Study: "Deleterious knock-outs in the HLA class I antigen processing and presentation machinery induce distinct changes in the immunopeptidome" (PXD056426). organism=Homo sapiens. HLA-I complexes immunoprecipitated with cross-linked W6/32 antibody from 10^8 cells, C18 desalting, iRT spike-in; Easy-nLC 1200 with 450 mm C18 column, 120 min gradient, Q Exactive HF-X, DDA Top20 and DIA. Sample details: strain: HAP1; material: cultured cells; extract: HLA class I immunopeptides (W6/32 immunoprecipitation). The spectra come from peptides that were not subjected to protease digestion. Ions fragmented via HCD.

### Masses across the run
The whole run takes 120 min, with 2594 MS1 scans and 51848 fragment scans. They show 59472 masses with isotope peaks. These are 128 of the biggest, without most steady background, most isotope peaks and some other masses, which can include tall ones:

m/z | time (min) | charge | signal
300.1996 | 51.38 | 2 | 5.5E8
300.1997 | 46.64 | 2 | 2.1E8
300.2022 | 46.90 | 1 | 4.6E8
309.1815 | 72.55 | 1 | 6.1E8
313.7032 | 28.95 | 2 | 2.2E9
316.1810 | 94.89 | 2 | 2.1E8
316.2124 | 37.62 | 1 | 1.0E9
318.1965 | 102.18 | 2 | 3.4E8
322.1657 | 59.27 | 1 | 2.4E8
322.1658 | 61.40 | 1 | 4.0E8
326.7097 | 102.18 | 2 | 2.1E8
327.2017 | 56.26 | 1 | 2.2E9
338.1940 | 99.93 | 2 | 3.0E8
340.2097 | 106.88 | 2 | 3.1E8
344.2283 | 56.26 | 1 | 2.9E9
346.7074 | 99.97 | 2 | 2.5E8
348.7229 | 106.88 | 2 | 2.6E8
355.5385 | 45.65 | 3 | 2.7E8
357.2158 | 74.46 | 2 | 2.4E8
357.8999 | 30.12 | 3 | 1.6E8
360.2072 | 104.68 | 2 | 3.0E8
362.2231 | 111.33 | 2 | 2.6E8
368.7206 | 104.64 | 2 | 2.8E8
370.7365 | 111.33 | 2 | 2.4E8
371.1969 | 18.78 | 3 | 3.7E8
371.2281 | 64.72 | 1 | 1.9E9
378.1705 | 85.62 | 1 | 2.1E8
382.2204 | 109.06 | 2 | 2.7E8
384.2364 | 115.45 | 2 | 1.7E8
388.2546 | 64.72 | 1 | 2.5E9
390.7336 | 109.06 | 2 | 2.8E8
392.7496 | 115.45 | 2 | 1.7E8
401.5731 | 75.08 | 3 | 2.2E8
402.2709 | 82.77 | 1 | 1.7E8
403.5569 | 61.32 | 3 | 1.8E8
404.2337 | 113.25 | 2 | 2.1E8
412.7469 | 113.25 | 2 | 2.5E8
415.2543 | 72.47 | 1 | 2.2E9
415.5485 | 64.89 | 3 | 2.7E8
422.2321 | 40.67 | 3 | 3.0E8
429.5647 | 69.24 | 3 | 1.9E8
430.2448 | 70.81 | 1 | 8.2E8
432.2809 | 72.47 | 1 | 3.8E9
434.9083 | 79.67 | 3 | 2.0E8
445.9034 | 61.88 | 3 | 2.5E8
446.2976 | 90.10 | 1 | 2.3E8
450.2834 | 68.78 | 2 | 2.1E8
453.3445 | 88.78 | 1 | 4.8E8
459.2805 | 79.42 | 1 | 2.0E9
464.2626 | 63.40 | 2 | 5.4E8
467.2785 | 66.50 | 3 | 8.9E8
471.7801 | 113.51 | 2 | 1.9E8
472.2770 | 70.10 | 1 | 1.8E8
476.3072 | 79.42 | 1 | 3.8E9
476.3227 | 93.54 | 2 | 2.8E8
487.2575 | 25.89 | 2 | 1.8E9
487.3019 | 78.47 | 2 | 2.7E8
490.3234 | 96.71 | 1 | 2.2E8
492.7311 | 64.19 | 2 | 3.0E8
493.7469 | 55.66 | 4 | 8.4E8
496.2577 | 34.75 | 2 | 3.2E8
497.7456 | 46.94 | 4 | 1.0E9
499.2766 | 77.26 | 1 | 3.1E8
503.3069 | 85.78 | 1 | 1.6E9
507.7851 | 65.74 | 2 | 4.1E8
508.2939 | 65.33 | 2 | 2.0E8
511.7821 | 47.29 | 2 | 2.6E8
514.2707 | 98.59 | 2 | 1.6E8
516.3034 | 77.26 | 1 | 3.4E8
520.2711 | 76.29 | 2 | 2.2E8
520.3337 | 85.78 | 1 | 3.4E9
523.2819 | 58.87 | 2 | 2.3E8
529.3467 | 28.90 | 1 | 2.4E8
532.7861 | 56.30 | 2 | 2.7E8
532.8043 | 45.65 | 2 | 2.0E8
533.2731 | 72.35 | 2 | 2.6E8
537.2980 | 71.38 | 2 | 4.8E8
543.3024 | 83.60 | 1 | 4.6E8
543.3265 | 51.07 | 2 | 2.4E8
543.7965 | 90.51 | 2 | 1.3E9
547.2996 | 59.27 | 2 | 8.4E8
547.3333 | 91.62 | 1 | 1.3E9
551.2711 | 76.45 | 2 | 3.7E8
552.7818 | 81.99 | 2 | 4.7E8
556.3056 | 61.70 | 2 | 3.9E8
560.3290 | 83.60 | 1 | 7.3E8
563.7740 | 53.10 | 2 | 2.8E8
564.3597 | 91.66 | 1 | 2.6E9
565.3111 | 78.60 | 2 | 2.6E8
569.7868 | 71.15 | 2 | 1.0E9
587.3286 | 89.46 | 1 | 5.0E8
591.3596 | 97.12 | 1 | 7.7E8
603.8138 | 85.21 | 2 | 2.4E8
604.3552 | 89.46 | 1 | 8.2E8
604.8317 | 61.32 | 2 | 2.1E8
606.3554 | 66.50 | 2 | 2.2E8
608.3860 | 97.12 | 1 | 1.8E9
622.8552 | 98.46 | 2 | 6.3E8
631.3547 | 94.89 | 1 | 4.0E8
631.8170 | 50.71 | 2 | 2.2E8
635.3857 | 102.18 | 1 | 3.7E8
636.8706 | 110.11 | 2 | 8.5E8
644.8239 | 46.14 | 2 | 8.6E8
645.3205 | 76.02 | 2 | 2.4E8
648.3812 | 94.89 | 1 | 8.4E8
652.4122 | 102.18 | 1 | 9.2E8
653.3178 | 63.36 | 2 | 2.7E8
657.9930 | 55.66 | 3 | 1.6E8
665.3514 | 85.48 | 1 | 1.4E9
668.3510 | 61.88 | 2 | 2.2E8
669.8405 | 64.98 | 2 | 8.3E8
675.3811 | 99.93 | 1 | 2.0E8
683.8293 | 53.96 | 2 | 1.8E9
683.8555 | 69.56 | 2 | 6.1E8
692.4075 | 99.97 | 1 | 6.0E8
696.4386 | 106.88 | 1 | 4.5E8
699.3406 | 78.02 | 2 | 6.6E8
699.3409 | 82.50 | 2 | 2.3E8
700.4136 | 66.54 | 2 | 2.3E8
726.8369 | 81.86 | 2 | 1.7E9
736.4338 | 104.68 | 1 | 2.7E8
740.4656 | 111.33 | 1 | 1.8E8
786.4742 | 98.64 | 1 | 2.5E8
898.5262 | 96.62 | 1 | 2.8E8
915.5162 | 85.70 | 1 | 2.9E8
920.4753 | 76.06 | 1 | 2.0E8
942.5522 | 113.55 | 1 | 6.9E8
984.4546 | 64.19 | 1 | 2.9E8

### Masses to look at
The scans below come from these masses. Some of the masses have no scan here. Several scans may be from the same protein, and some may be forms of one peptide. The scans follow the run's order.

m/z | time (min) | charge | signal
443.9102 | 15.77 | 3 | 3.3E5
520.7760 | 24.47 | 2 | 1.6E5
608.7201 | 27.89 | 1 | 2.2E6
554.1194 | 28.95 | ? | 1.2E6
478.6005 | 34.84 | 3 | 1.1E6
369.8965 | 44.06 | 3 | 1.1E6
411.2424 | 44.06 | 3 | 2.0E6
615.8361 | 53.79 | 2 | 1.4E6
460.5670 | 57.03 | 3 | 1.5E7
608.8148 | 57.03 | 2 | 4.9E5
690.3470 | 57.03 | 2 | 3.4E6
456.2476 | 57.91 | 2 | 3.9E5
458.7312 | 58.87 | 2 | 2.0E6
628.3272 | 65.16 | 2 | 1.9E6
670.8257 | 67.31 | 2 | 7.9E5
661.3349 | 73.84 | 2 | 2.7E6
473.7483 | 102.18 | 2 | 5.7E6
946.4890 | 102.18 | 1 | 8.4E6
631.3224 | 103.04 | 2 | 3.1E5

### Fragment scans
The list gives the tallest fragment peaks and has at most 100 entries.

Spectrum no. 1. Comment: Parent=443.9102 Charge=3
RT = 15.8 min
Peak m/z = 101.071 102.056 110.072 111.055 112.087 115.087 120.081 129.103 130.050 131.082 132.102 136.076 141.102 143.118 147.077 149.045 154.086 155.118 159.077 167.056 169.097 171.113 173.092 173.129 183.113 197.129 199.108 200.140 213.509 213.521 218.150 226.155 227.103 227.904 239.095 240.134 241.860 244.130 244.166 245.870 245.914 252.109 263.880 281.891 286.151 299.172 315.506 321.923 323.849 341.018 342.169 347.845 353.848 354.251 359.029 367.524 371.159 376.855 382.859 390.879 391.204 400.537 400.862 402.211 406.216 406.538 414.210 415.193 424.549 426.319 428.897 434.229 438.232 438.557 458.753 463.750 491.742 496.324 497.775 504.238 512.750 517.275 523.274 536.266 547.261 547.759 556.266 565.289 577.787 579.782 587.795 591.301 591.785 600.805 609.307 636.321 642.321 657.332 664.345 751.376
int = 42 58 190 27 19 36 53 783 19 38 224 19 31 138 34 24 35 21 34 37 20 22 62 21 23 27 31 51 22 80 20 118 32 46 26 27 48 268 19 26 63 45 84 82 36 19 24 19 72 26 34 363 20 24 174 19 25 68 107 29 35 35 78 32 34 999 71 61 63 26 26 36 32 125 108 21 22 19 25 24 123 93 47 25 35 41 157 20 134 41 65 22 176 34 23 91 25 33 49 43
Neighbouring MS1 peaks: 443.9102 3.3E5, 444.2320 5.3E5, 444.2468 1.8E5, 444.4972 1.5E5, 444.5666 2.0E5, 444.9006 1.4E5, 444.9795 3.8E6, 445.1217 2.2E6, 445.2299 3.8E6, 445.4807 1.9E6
Assigned peaks: no ion series assigned
Top candidate: no confident match

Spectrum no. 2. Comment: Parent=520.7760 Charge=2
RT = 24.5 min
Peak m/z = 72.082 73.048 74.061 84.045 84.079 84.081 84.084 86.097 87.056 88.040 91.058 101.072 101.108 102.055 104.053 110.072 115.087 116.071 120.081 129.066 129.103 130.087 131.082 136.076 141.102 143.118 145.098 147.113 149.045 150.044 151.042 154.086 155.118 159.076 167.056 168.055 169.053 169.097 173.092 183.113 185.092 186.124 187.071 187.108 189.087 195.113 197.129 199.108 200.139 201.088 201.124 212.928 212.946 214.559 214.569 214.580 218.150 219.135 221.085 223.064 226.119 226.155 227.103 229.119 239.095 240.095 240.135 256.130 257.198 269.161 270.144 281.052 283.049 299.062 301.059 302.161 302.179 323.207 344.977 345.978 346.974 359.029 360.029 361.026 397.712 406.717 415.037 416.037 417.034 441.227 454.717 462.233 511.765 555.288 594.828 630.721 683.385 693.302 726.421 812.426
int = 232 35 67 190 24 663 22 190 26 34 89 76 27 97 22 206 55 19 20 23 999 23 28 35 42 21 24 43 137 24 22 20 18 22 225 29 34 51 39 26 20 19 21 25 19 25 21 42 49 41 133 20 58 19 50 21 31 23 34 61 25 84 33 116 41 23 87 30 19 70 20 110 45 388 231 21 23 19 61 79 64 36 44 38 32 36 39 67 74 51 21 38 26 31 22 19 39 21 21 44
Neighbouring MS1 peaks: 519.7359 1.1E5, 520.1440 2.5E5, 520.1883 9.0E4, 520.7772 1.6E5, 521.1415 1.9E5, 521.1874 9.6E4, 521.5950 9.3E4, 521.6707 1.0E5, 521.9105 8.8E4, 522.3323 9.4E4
Assigned peaks: y2+ (269.161), y5+ (555.288), y6+ (683.385), y7+ (812.426), y7++ (406.717), b2+ (229.119), y7-H2O++ (397.712), y8-H2O++ (462.233), b5-H2O++ (270.144), a2+ (201.124), parent-H2O++ (511.765), imm(V) (72.082), imm(T) (74.061), imm(E-H2O) (84.045), imm(K-NH3) (84.081), imm(L/I) (86.097), imm(N) (87.056), imm(K) (101.108), imm(E) (102.055), imm(H) (110.072)
Top candidate: VEEKANTHL
Chance of being right: 55%

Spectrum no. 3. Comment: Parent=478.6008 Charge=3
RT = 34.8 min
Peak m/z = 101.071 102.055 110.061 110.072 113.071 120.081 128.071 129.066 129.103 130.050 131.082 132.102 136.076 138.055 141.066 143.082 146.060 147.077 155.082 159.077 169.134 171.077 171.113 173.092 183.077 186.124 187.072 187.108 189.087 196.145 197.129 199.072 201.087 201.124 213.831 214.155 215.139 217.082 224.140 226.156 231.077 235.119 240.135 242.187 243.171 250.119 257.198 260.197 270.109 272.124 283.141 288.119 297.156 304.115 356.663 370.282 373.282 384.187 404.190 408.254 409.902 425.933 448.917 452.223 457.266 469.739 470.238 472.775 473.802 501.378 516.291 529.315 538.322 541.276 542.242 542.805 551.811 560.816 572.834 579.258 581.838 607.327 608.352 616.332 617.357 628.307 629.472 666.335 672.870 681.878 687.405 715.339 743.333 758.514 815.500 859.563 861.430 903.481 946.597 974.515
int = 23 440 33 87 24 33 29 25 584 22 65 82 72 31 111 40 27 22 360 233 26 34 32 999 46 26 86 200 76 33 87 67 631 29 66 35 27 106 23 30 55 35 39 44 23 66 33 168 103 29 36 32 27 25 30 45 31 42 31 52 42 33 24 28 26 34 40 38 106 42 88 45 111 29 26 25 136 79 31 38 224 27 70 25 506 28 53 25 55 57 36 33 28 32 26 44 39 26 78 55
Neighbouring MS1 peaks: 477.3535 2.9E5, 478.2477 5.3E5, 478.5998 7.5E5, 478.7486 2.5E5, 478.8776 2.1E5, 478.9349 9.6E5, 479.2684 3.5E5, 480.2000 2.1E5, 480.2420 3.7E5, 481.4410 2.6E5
Assigned peaks: y1+ (132.102), y2+ (260.197), y3+ (373.282), y4+ (501.378), y5+ (629.472), y6+ (758.514), y7+ (859.563), y8+ (946.597), y8++ (473.802), y9++ (538.322), y10++ (581.838), y11++ (617.357), y12++ (681.878), b2+ (201.087), b3+ (272.124), y2-H2O+ (242.187), y2-NH3+ (243.171), y9-H2O++ (529.315), y10-H2O++ (572.834), y11-H2O++ (608.352), y12-H2O++ (672.870), b2-H2O+ (183.077), a2+ (173.092), int. AS-CO (131.082), int. AS-H2O (141.066), int. AS (159.077), int. ST-H2O (171.077), int. ST (189.087), int. SE-H2O (199.072), int. SE (217.082), int. KK (257.198), int. EAS-H2O (270.109), int. EAS (288.119), int. SES (304.115), int. KKL (370.282), imm(E) (102.055)
Top candidate: AEASESTEKKLKL
Chance of being right: 99%

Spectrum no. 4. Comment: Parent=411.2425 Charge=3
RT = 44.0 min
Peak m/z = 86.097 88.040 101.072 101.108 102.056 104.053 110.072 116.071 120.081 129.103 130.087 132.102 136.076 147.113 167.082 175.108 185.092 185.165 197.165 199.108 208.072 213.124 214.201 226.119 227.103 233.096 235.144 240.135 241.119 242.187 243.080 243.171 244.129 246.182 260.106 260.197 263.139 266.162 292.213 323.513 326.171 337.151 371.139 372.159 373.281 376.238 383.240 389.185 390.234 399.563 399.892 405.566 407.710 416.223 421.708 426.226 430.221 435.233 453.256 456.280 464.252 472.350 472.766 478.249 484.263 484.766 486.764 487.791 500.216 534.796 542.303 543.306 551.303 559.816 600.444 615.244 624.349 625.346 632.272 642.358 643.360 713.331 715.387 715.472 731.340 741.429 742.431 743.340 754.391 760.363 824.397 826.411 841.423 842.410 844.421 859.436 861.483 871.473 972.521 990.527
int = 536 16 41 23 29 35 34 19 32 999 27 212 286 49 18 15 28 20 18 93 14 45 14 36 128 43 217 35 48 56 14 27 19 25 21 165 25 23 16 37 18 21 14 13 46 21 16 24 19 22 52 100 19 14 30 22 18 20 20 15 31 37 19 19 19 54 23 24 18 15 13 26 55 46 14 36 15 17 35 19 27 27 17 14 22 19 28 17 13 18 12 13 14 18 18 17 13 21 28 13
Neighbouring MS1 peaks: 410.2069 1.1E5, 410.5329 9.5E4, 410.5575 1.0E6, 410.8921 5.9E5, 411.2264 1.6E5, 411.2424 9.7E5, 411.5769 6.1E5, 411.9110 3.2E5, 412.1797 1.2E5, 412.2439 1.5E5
Assigned peaks: y1+ (132.102), y2+ (260.197), y3+ (373.281), y4+ (472.350), y5+ (600.444), y6+ (715.472), y8++ (487.791), b3+ (389.185), b5+ (632.272), b6+ (760.363), b7+ (859.436), b7++ (430.221), b8+ (972.521), b8++ (486.764), y2-H2O+ (242.187), y2-NH3+ (243.171), y5-NH3++ (292.213), y9-H2O++ (543.306), b2-H2O+ (240.135), b2-NH3+ (241.119), b3-NH3+ (372.159), b4-NH3+ (500.216), b5-NH3+ (615.244), b6-NH3+ (743.340), b7-H2O+ (841.423), b7-NH3+ (842.410), b7-NH3++ (421.708), b8-NH3++ (478.249), b9-NH3++ (542.303), a1+ (101.108), parent-NH3+++ (405.566), int. DKVI (456.280), imm(L/I) (86.097), imm(D) (88.040), imm(Q) (101.072), imm(E) (102.056), imm(M) (104.053)
Top candidate: KEMQDKVIKL
Chance of being right: 99%

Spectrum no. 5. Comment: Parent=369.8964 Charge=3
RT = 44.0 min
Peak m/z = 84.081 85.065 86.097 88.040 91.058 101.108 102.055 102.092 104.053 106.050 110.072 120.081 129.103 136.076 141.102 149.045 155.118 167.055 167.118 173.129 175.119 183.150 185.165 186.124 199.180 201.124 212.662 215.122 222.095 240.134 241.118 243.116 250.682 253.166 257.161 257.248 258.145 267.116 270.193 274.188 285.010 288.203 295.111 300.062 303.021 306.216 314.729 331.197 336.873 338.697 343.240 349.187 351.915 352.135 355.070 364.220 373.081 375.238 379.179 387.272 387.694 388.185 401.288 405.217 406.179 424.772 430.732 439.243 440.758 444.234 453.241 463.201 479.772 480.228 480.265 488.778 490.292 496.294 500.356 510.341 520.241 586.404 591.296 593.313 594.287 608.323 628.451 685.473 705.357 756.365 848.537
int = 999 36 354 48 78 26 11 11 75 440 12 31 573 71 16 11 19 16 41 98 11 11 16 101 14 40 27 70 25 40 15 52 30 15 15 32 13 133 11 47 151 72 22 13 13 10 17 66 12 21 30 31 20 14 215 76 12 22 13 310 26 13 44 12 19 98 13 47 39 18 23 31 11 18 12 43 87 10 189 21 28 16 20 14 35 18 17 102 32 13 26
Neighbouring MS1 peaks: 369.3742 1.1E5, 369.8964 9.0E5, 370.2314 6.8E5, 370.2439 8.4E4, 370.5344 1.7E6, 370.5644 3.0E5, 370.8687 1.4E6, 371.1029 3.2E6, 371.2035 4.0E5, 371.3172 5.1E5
Assigned peaks: y2+ (274.188), y3+ (387.272), y4+ (500.356), y4++ (250.682), y5+ (628.451), y5++ (314.729), y6+ (685.473), y6++ (343.240), y7+ (848.537), y7++ (424.772), y8++ (490.292), b4+ (480.228), b5+ (608.323), y2-NH3+ (257.161), y5-NH3++ (306.216), b2-NH3+ (243.116), b3-NH3+ (406.179), b4-NH3+ (463.201), b5-NH3+ (591.296), a1+ (101.108), parent-NH3+++ (364.220), int. YGK (349.187), int. MYG (352.135), imm(K-NH3) (84.081), imm(L/I) (86.097), imm(M) (104.053), imm(Y) (136.076)
Top candidate: KMYGKIIRV
Chance of being right: 99%

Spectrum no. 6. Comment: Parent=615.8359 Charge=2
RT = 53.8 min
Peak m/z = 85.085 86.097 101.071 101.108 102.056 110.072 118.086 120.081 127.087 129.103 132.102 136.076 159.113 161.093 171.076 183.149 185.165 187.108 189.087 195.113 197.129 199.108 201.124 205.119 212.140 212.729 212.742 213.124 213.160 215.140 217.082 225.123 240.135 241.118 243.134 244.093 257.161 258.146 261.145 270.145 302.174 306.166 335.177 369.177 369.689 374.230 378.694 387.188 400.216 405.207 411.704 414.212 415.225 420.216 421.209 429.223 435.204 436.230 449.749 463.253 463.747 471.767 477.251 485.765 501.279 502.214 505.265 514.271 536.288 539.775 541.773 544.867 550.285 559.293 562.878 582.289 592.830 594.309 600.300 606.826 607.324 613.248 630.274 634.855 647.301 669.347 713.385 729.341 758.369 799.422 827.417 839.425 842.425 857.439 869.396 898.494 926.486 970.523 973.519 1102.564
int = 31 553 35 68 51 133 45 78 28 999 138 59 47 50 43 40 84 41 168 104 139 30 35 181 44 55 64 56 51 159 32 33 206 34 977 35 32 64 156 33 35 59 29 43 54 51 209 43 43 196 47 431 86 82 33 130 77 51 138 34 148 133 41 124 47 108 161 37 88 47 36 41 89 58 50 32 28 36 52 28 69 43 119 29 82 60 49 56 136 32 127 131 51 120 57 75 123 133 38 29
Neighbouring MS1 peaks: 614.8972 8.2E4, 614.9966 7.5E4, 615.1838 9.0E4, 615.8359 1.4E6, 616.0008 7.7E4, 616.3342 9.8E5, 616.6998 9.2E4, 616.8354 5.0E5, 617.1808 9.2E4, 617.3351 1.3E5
Assigned peaks: y1+ (132.102), y2+ (261.145), y3+ (374.230), y8+ (973.519), y9+ (1102.564), b2+ (258.146), b3+ (387.188), b4+ (502.214), b5+ (630.274), b6+ (758.369), b7+ (857.439), b7++ (429.223), b8+ (970.523), b8++ (485.765), b9++ (550.285), y2-H2O+ (243.134), b2-H2O+ (240.135), b2-NH3+ (241.118), b3-H2O+ (369.177), b5-NH3+ (613.248), b7-H2O+ (839.425), b7-H2O++ (420.216), b8-NH3++ (477.251), b9-NH3++ (541.773), a1+ (101.108), parent-H2O++ (606.826), parent-NH3++ (607.324), imm(L/I) (86.097), imm(Q) (101.071), imm(E) (102.056)
Top candidate: KEEDQKVIEL
Chance of being right: 99%

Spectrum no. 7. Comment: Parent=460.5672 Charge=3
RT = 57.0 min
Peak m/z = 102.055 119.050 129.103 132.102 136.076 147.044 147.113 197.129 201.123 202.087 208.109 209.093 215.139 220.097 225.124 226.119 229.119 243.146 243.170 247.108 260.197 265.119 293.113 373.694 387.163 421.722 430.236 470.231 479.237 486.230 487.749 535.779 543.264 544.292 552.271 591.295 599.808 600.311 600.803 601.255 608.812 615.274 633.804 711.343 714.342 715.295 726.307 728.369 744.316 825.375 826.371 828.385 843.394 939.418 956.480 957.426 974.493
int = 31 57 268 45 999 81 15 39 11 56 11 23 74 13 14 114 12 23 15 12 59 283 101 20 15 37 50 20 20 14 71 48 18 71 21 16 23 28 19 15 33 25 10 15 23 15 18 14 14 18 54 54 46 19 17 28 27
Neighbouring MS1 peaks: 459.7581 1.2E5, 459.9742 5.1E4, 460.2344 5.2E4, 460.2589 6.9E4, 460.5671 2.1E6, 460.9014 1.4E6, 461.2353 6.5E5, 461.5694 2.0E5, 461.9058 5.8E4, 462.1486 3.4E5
Assigned peaks: y1+ (132.102), y2+ (260.197), y7++ (430.236), y8+ (974.493), y8++ (487.749), y9++ (544.292), y10++ (608.812), b2+ (293.113), y2-NH3+ (243.170), y7-NH3++ (421.722), y8-H2O+ (956.480), y8-NH3++ (479.237), y9-NH3++ (535.779), y10-H2O++ (599.808), a2+ (265.119), int. ID-CO (201.123), int. ID (229.119), int. NK (243.146), int. DDR (387.163), int. DRDV (486.230), imm(E) (102.055), imm(Y) (136.076), y10-H2O++ isotope (600.311)
Top candidate: YEIDDRDVNKI
Chance of being right: 99%

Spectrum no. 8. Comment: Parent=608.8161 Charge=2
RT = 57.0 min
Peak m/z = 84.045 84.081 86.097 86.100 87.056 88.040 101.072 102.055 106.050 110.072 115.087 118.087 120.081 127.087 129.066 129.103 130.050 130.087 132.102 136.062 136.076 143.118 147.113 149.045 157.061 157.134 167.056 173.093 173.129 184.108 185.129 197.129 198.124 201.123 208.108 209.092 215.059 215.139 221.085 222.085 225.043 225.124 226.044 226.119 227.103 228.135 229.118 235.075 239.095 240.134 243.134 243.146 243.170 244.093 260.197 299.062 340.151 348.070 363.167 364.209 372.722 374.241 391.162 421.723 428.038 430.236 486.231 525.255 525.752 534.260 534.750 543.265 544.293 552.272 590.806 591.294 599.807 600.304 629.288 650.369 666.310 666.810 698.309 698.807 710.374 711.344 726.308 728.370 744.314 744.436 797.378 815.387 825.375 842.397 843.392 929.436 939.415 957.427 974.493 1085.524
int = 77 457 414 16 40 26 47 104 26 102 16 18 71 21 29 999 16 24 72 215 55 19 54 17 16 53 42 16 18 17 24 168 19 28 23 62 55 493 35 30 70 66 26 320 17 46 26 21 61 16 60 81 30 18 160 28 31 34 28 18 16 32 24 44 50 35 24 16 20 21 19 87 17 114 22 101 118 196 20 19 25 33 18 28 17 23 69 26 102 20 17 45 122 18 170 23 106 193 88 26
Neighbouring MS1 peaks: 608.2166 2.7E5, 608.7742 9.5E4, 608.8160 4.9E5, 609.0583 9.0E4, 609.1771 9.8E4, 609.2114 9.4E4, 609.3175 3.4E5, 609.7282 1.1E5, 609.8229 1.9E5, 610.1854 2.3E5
Relative to scan 7, this peptide measures about 163.06 Da lighter. The peaks in common include scan 7's y1+, y2+, y7++, y8+ and y9++.
Assigned peaks: y1+ (132.102), y2+ (260.197), y3+ (374.241), y6+ (744.436), y6++ (372.722), y7++ (430.236), y8+ (974.493), y9++ (544.293), b2+ (243.134), b5+ (629.288), b6+ (744.314), b7+ (843.392), b8+ (957.427), b9+ (1085.524), b9++ (543.265), y2-NH3+ (243.170), y6-NH3++ (364.209), y7-NH3++ (421.723), b2-H2O+ (225.124), b3-H2O+ (340.151), b6-H2O+ (726.308), b7-H2O+ (825.375), b8-H2O+ (939.415), b9-H2O++ (534.260), b9-NH3++ (534.750), a1+ (102.055), a2+ (215.139), a7+ (815.387), a8+ (929.436), parent-H2O++ (599.807), parent-NH3++ (600.304), int. ID-CO (201.123), int. ID (229.118), int. NK (243.146), int. DRDV (486.231), imm(E-H2O) (84.045), imm(K-NH3) (84.081), imm(L/I) (86.097), imm(N) (87.056), imm(D) (88.040)
Top candidate: EIDDRDVNKI
Chance of being right: 99%

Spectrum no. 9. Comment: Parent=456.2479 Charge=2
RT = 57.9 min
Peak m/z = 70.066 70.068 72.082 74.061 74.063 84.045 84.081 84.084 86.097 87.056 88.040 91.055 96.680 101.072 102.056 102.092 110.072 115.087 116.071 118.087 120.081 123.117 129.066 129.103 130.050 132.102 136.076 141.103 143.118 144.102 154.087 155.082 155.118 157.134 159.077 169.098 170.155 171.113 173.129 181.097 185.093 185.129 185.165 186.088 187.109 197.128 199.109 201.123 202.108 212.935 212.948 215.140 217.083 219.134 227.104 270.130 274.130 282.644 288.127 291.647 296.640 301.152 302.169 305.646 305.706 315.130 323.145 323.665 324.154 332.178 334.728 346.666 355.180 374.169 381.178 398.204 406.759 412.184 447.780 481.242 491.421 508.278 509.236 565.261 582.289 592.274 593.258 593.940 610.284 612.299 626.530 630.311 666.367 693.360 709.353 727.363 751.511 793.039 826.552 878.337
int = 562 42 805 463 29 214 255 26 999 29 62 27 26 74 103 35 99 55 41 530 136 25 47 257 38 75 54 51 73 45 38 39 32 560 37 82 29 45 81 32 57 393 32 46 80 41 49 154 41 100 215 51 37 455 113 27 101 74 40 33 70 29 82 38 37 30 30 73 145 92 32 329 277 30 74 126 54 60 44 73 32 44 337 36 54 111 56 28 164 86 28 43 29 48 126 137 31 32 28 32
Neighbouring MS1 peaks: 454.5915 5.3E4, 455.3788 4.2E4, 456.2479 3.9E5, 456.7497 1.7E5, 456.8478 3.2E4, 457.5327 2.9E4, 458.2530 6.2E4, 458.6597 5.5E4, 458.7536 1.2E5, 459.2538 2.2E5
Assigned peaks: y1+ (118.087), y2+ (219.134), y6+ (630.311), y7+ (727.363), b2+ (185.129), b5+ (508.278), b7+ (693.360), y2-H2O+ (201.123), y6-H2O+ (612.299), y7-H2O+ (709.353), a2+ (157.134), int. AP-CO (141.103), int. AP (169.098), int. GQ (186.088), int. PE-CO (199.109), int. PE (227.104), int. EGQ (315.130), int. PPE (324.154), int. PPEG (381.178), int. PEGQ (412.184), int. PPEGQ (509.236), int. PPEGQT (610.284), imm(P) (70.066), imm(V) (72.082), imm(T) (74.061), imm(E-H2O) (84.045), imm(L/I) (86.097), imm(Q) (101.072), imm(E) (102.056)
Top candidate: LAPPEGQTV
Chance of being right: 95%

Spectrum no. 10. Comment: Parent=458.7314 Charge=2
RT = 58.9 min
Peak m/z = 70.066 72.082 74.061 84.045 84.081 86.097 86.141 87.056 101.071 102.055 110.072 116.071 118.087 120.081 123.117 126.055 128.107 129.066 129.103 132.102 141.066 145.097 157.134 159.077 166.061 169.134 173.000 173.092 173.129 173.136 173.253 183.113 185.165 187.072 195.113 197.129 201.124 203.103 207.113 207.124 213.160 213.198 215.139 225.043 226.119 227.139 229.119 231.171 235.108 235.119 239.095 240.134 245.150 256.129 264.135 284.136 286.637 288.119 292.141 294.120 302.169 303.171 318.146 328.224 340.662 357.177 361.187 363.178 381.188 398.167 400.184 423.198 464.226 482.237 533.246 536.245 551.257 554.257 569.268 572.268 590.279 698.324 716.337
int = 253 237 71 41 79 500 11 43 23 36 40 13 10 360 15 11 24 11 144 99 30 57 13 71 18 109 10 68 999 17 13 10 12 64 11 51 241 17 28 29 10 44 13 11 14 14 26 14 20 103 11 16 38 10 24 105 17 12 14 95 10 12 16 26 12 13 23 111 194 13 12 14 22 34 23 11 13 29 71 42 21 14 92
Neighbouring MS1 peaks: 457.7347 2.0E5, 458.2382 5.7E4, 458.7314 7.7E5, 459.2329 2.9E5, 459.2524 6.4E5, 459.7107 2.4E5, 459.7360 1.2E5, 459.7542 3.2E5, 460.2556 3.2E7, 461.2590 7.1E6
Assigned peaks: y3+ (284.136), y4+ (381.188), y5+ (482.237), y6+ (569.268), y7+ (716.337), b2+ (201.124), y2-H2O+ (129.066), y4-H2O+ (363.178), y5-H2O+ (464.226), y6-H2O+ (551.257), y7-H2O+ (698.324), b2-H2O+ (183.113), a2+ (173.129), int. FS-CO (207.113), int. PH-CO (207.124), int. FS (235.108), int. PH (235.119), int. PHG (292.141), int. STPH (423.198), imm(P) (70.066), imm(T) (74.061), imm(L/I) (86.097), imm(H) (110.072), imm(F) (120.081)
Top candidate: SLFSTPHGA
Chance of being right: 99%

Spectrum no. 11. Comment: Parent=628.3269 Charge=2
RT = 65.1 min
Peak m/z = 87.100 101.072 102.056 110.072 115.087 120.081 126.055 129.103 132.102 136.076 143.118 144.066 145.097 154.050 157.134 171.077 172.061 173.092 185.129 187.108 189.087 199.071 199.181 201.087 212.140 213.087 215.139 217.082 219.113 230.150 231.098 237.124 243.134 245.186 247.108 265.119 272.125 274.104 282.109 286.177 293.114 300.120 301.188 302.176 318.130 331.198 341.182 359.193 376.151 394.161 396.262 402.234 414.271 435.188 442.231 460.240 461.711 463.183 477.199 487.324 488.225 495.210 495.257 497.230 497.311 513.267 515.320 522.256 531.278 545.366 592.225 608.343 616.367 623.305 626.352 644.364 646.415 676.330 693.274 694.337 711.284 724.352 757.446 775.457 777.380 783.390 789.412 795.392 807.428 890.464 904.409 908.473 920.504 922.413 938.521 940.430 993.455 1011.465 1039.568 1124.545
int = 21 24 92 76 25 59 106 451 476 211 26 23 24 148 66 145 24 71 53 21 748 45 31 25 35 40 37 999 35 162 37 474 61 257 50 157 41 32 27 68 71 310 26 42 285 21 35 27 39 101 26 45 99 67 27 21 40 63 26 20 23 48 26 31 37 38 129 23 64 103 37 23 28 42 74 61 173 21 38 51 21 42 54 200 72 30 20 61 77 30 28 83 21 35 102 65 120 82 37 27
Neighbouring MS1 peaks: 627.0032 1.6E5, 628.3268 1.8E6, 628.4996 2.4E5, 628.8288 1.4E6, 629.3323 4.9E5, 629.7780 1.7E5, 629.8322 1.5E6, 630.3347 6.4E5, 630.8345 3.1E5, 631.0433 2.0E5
Assigned peaks: y1+ (132.102), y2+ (245.186), y5+ (545.366), y6+ (646.415), y7+ (775.457), y8+ (938.521), y9+ (1039.568), b2+ (217.082), b3+ (318.130), b6+ (711.284), b8+ (940.430), b9+ (1011.465), b10+ (1124.545), y7-H2O+ (757.446), y8-H2O+ (920.504), b2-H2O+ (199.071), b3-H2O+ (300.120), b4-H2O+ (463.183), b5-H2O+ (592.225), b6-H2O+ (693.274), b8-H2O+ (922.413), b8-H2O++ (461.711), b9-H2O+ (993.455), b9-H2O++ (497.230), a2+ (189.087), int. TA-CO (145.097), int. AL-CO (157.134), int. TA (173.092), int. AL (185.129), int. TK-H2O (212.140), int. ET-H2O (213.087), int. TK (230.150), int. ET (231.098), int. TY-CO (237.124), int. TY-H2O (247.108), int. TY (265.119), int. TAL (286.177), int. YE (293.114), int. KTA (301.188), int. TKT (331.198), int. ETK-H2O (341.182), int. ETK (359.193), int. ETY-H2O (376.151), int. ETY (394.161), int. TKTA (402.234), int. KTAL (414.271), int. ETKT (460.240), int. TYET (495.210), int. YETK (522.256), imm(E) (102.056), imm(Y) (136.076)
Top candidate: SETYETKTALL
Chance of being right: 99%

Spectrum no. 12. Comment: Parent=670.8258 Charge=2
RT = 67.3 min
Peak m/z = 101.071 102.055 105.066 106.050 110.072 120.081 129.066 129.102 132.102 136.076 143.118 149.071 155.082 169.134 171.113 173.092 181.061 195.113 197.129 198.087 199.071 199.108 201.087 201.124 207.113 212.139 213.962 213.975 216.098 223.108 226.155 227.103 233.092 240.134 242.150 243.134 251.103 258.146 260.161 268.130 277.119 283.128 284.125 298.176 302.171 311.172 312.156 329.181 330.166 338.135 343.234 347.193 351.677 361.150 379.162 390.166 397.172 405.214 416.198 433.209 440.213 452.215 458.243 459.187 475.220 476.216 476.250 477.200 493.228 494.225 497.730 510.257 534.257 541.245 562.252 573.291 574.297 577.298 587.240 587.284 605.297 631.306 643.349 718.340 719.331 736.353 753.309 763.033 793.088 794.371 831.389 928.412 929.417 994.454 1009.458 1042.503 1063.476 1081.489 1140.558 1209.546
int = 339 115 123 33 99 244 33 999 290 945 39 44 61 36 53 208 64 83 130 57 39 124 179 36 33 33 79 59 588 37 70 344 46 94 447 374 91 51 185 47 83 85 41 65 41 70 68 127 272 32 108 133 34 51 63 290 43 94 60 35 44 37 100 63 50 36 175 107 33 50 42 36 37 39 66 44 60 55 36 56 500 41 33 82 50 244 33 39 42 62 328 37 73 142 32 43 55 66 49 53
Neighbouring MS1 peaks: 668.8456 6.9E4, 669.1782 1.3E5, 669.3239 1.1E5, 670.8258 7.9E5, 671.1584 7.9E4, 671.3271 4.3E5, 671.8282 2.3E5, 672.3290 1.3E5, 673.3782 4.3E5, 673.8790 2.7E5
Assigned peaks: y1+ (132.102), y2+ (260.161), y3+ (347.193), y4+ (510.257), y6+ (736.353), y9+ (1140.558), b2+ (201.087), b3+ (329.181), b4+ (476.250), b5+ (605.297), b6++ (351.677), b7+ (831.389), b7++ (416.198), b8+ (994.454), b8++ (497.730), b9+ (1081.489), b9++ (541.245), b10+ (1209.546), y2-H2O+ (242.150), y2-NH3+ (243.134), y3-NH3+ (330.166), y4-NH3+ (493.228), y6-H2O+ (718.340), y6-NH3+ (719.331), b3-H2O+ (311.172), b3-NH3+ (312.156), b4-H2O+ (458.243), b5-H2O+ (587.284), b9-H2O+ (1063.476), a2+ (173.092), a5+ (577.298), int. SQ-H2O (198.087), int. EP-CO (199.108), int. SQ (216.098), int. YS-CO (223.108), int. EP (227.103), int. YS-H2O (233.092), int. EK-H2O (240.134), int. YS (251.103), int. EK (258.146), int. FE (277.119), int. YSQ-H2O (361.150), int. YSQ (379.162), int. PEY (390.166), int. EKF (405.214), int. PEYS (477.200), int. EKFE (534.257), imm(Q) (101.071), imm(E) (102.055), imm(F) (120.081), imm(Y) (136.076)
Top candidate: AEKFEPEYSQI
Chance of being right: 99%

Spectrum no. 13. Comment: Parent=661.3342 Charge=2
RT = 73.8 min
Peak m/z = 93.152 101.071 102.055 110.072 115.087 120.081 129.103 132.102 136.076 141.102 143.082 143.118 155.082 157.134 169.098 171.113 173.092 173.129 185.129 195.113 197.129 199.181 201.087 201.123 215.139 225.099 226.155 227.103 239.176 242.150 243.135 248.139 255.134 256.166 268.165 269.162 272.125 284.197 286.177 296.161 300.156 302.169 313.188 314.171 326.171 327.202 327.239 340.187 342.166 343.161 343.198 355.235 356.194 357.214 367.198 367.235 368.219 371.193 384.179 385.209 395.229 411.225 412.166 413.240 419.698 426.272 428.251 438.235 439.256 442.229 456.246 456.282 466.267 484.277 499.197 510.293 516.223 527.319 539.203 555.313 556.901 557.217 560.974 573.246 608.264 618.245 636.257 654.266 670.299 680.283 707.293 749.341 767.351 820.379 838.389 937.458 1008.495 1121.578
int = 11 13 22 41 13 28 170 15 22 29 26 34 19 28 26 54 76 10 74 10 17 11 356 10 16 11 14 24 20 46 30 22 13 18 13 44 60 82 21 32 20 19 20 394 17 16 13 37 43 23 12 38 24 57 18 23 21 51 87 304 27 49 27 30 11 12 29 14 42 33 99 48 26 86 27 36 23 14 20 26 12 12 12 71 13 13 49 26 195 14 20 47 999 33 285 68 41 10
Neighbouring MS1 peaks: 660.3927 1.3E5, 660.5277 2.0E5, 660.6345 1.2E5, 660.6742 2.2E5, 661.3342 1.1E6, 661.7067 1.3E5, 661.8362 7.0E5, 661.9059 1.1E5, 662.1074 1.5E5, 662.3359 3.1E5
Assigned peaks: y5+ (516.223), y6+ (573.246), y7+ (670.299), y8+ (767.351), y8++ (384.179), y9+ (838.389), y9++ (419.698), y10+ (937.458), y11+ (1008.495), y12+ (1121.578), b2+ (201.087), b3+ (314.171), b4+ (385.209), b5+ (484.277), b6+ (555.313), y2-H2O+ (171.113), y8-H2O+ (749.341), y9-H2O+ (820.379), b3-H2O+ (296.161), b4-H2O+ (367.198), b5-H2O+ (466.267), a2+ (173.092), a3+ (286.177), a4+ (357.214), a5+ (456.282), a6+ (527.319), int. AP-CO (141.102), int. PG (155.082), int. LA-CO (157.134), int. AP (169.098), int. LA (185.129), int. PP (195.113), int. EL-CO (215.139), int. SH (225.099), int. AVA (242.150), int. EL (243.135), int. VAP (268.165), int. LAV (284.197), int. LAVA (355.235), int. ELAV (413.240), imm(E) (102.055), imm(H) (110.072)
Top candidate: AELAVAPPGCSHLG
Chance of being right: 90%

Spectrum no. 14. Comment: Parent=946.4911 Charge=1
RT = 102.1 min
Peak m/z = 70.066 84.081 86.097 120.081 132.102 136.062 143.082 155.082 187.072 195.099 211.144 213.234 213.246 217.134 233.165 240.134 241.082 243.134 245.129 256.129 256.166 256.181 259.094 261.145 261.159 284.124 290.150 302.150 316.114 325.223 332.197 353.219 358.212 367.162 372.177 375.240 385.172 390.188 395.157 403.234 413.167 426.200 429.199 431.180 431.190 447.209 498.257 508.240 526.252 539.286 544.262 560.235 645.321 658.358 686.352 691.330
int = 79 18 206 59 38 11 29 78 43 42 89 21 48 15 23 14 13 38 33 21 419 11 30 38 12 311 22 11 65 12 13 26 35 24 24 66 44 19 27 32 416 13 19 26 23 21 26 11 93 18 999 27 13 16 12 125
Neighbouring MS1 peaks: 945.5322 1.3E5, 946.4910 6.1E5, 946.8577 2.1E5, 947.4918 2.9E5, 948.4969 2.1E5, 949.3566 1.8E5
Assigned peaks: y1+ (132.102), y2+ (261.145), y3+ (390.188), y4+ (447.209), y5+ (544.262), y6+ (691.330), b2+ (143.082), b3+ (256.166), b4+ (403.234), b7+ (686.352), y2-H2O+ (243.134), y3-H2O+ (372.177), y4-H2O+ (429.199), y5-H2O+ (526.252), a4+ (375.240), a7+ (658.358), int. PG (155.082), int. GE (187.072), int. FP-CO (217.134), int. LF-CO (233.165), int. EE-H2O (241.082), int. FP (245.129), int. EE (259.094), int. LF (261.159), int. PGE (284.124), int. FPG (302.150), int. GEE (316.114), int. ALF (332.197), int. LFP (358.212), int. PGEE (413.167), int. FPGE (431.190), imm(P) (70.066), imm(L/I) (86.097), imm(F) (120.081)
Top candidate: AALFPGEEL
Chance of being right: 99%

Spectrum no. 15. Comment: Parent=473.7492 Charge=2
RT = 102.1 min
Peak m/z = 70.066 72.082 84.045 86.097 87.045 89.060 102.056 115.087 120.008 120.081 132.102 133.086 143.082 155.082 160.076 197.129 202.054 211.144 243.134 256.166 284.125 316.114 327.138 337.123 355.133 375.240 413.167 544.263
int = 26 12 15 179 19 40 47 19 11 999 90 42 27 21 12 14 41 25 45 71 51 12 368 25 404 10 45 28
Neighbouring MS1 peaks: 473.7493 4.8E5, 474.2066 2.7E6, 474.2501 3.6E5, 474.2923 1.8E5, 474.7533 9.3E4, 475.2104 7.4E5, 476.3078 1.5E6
Same neutral mass as scan 14, at another charge and at about the same time. Recurring here: scan 14's b2+, b3+, y1+ and y5+.
Assigned peaks: y1+ (132.102), y5+ (544.263), b2+ (143.082), b3+ (256.166), y2-H2O+ (243.134), a2+ (115.087), int. PG (155.082), int. PGE (284.125), int. GEE (316.114), int. PGEE (413.167), imm(P) (70.066), imm(E-H2O) (84.045), imm(L/I) (86.097), imm(E) (102.056), imm(F) (120.081)
Top candidate: AALFPGEEL
Chance of being right: 95%

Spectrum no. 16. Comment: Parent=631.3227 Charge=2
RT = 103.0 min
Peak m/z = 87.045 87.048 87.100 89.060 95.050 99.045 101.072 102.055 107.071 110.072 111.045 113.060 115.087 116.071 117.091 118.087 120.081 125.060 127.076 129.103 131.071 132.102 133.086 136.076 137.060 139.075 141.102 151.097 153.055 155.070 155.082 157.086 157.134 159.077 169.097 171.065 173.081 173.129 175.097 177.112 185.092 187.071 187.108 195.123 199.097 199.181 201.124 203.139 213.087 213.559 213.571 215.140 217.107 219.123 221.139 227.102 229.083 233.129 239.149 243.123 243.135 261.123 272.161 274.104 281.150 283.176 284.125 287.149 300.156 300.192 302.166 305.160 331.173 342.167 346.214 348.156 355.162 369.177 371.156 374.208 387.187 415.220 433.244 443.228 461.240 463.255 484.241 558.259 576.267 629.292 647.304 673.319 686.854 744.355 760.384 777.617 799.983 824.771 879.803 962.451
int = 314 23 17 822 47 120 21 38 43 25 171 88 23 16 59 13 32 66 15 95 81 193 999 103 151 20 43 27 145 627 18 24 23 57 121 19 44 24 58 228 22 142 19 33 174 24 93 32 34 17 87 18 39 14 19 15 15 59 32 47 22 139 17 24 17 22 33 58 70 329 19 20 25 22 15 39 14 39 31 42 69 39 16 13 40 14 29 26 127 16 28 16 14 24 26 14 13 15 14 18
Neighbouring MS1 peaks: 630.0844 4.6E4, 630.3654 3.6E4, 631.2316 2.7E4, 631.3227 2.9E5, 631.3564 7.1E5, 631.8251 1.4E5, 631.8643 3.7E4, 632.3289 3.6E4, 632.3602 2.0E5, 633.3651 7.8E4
Assigned peaks: y1+ (132.102), y2+ (203.139), y3+ (300.192), y4+ (415.220), b2+ (187.071), b3+ (300.156), b4+ (387.187), b5+ (484.241), b6+ (647.304), b7+ (760.384), b9+ (962.451), b4-H2O+ (369.177), b6-H2O+ (629.292), a2+ (159.077), a3+ (272.161), imm(E) (102.055), imm(Y) (136.076)
Top candidate: GELSPYISDPAL
Chance of being right: 99%

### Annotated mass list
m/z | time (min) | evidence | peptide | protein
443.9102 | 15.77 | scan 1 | unknown | -
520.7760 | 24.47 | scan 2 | VEEKANTHL (uncertain) | TTC19, if the peptide is right
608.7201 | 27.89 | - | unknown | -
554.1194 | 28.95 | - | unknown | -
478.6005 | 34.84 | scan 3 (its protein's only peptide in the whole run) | AEASESTEKKLKL | NOC3L (rests on one peptide)
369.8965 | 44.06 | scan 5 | KMYGKIIRV | PTBP2
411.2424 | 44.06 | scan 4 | KEMQDKVIKL | SMC2
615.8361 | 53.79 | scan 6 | KEEDQKVIEL | MYBL2
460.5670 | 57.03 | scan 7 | YEIDDRDVNKI | LARP1
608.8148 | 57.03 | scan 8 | EIDDRDVNKI | LARP1
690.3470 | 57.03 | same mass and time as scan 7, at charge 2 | YEIDDRDVNKI | LARP1
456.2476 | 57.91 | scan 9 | LAPPEGQTV | SMC2
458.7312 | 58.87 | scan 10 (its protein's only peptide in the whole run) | SLFSTPHGA | UPRT (rests on one peptide)
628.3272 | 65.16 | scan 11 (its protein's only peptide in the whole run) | SETYETKTALL | SUN2 (rests on one peptide)
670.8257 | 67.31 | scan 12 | AEKFEPEYSQI | LARP1
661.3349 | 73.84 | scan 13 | AELAVAPPGCSHLG | USP22
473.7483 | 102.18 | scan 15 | AALFPGEEL | KLF5
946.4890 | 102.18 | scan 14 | AALFPGEEL | KLF5
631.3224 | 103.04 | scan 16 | GELSPYISDPAL | ZFHX4

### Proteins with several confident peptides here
- Scans 4 and 9: 2 peptides of Structural maintenance of chromosomes protein 2 (SMC2, O95347). These scans cover residues 254-263 and 1056-1064 of its 1197 residues.
- Scans 7, 8 and 12: 3 peptides of La-related protein 1 (LARP1, Q6PKG0). These scans cover residues 633-643 and 692-702 of its 1096 residues.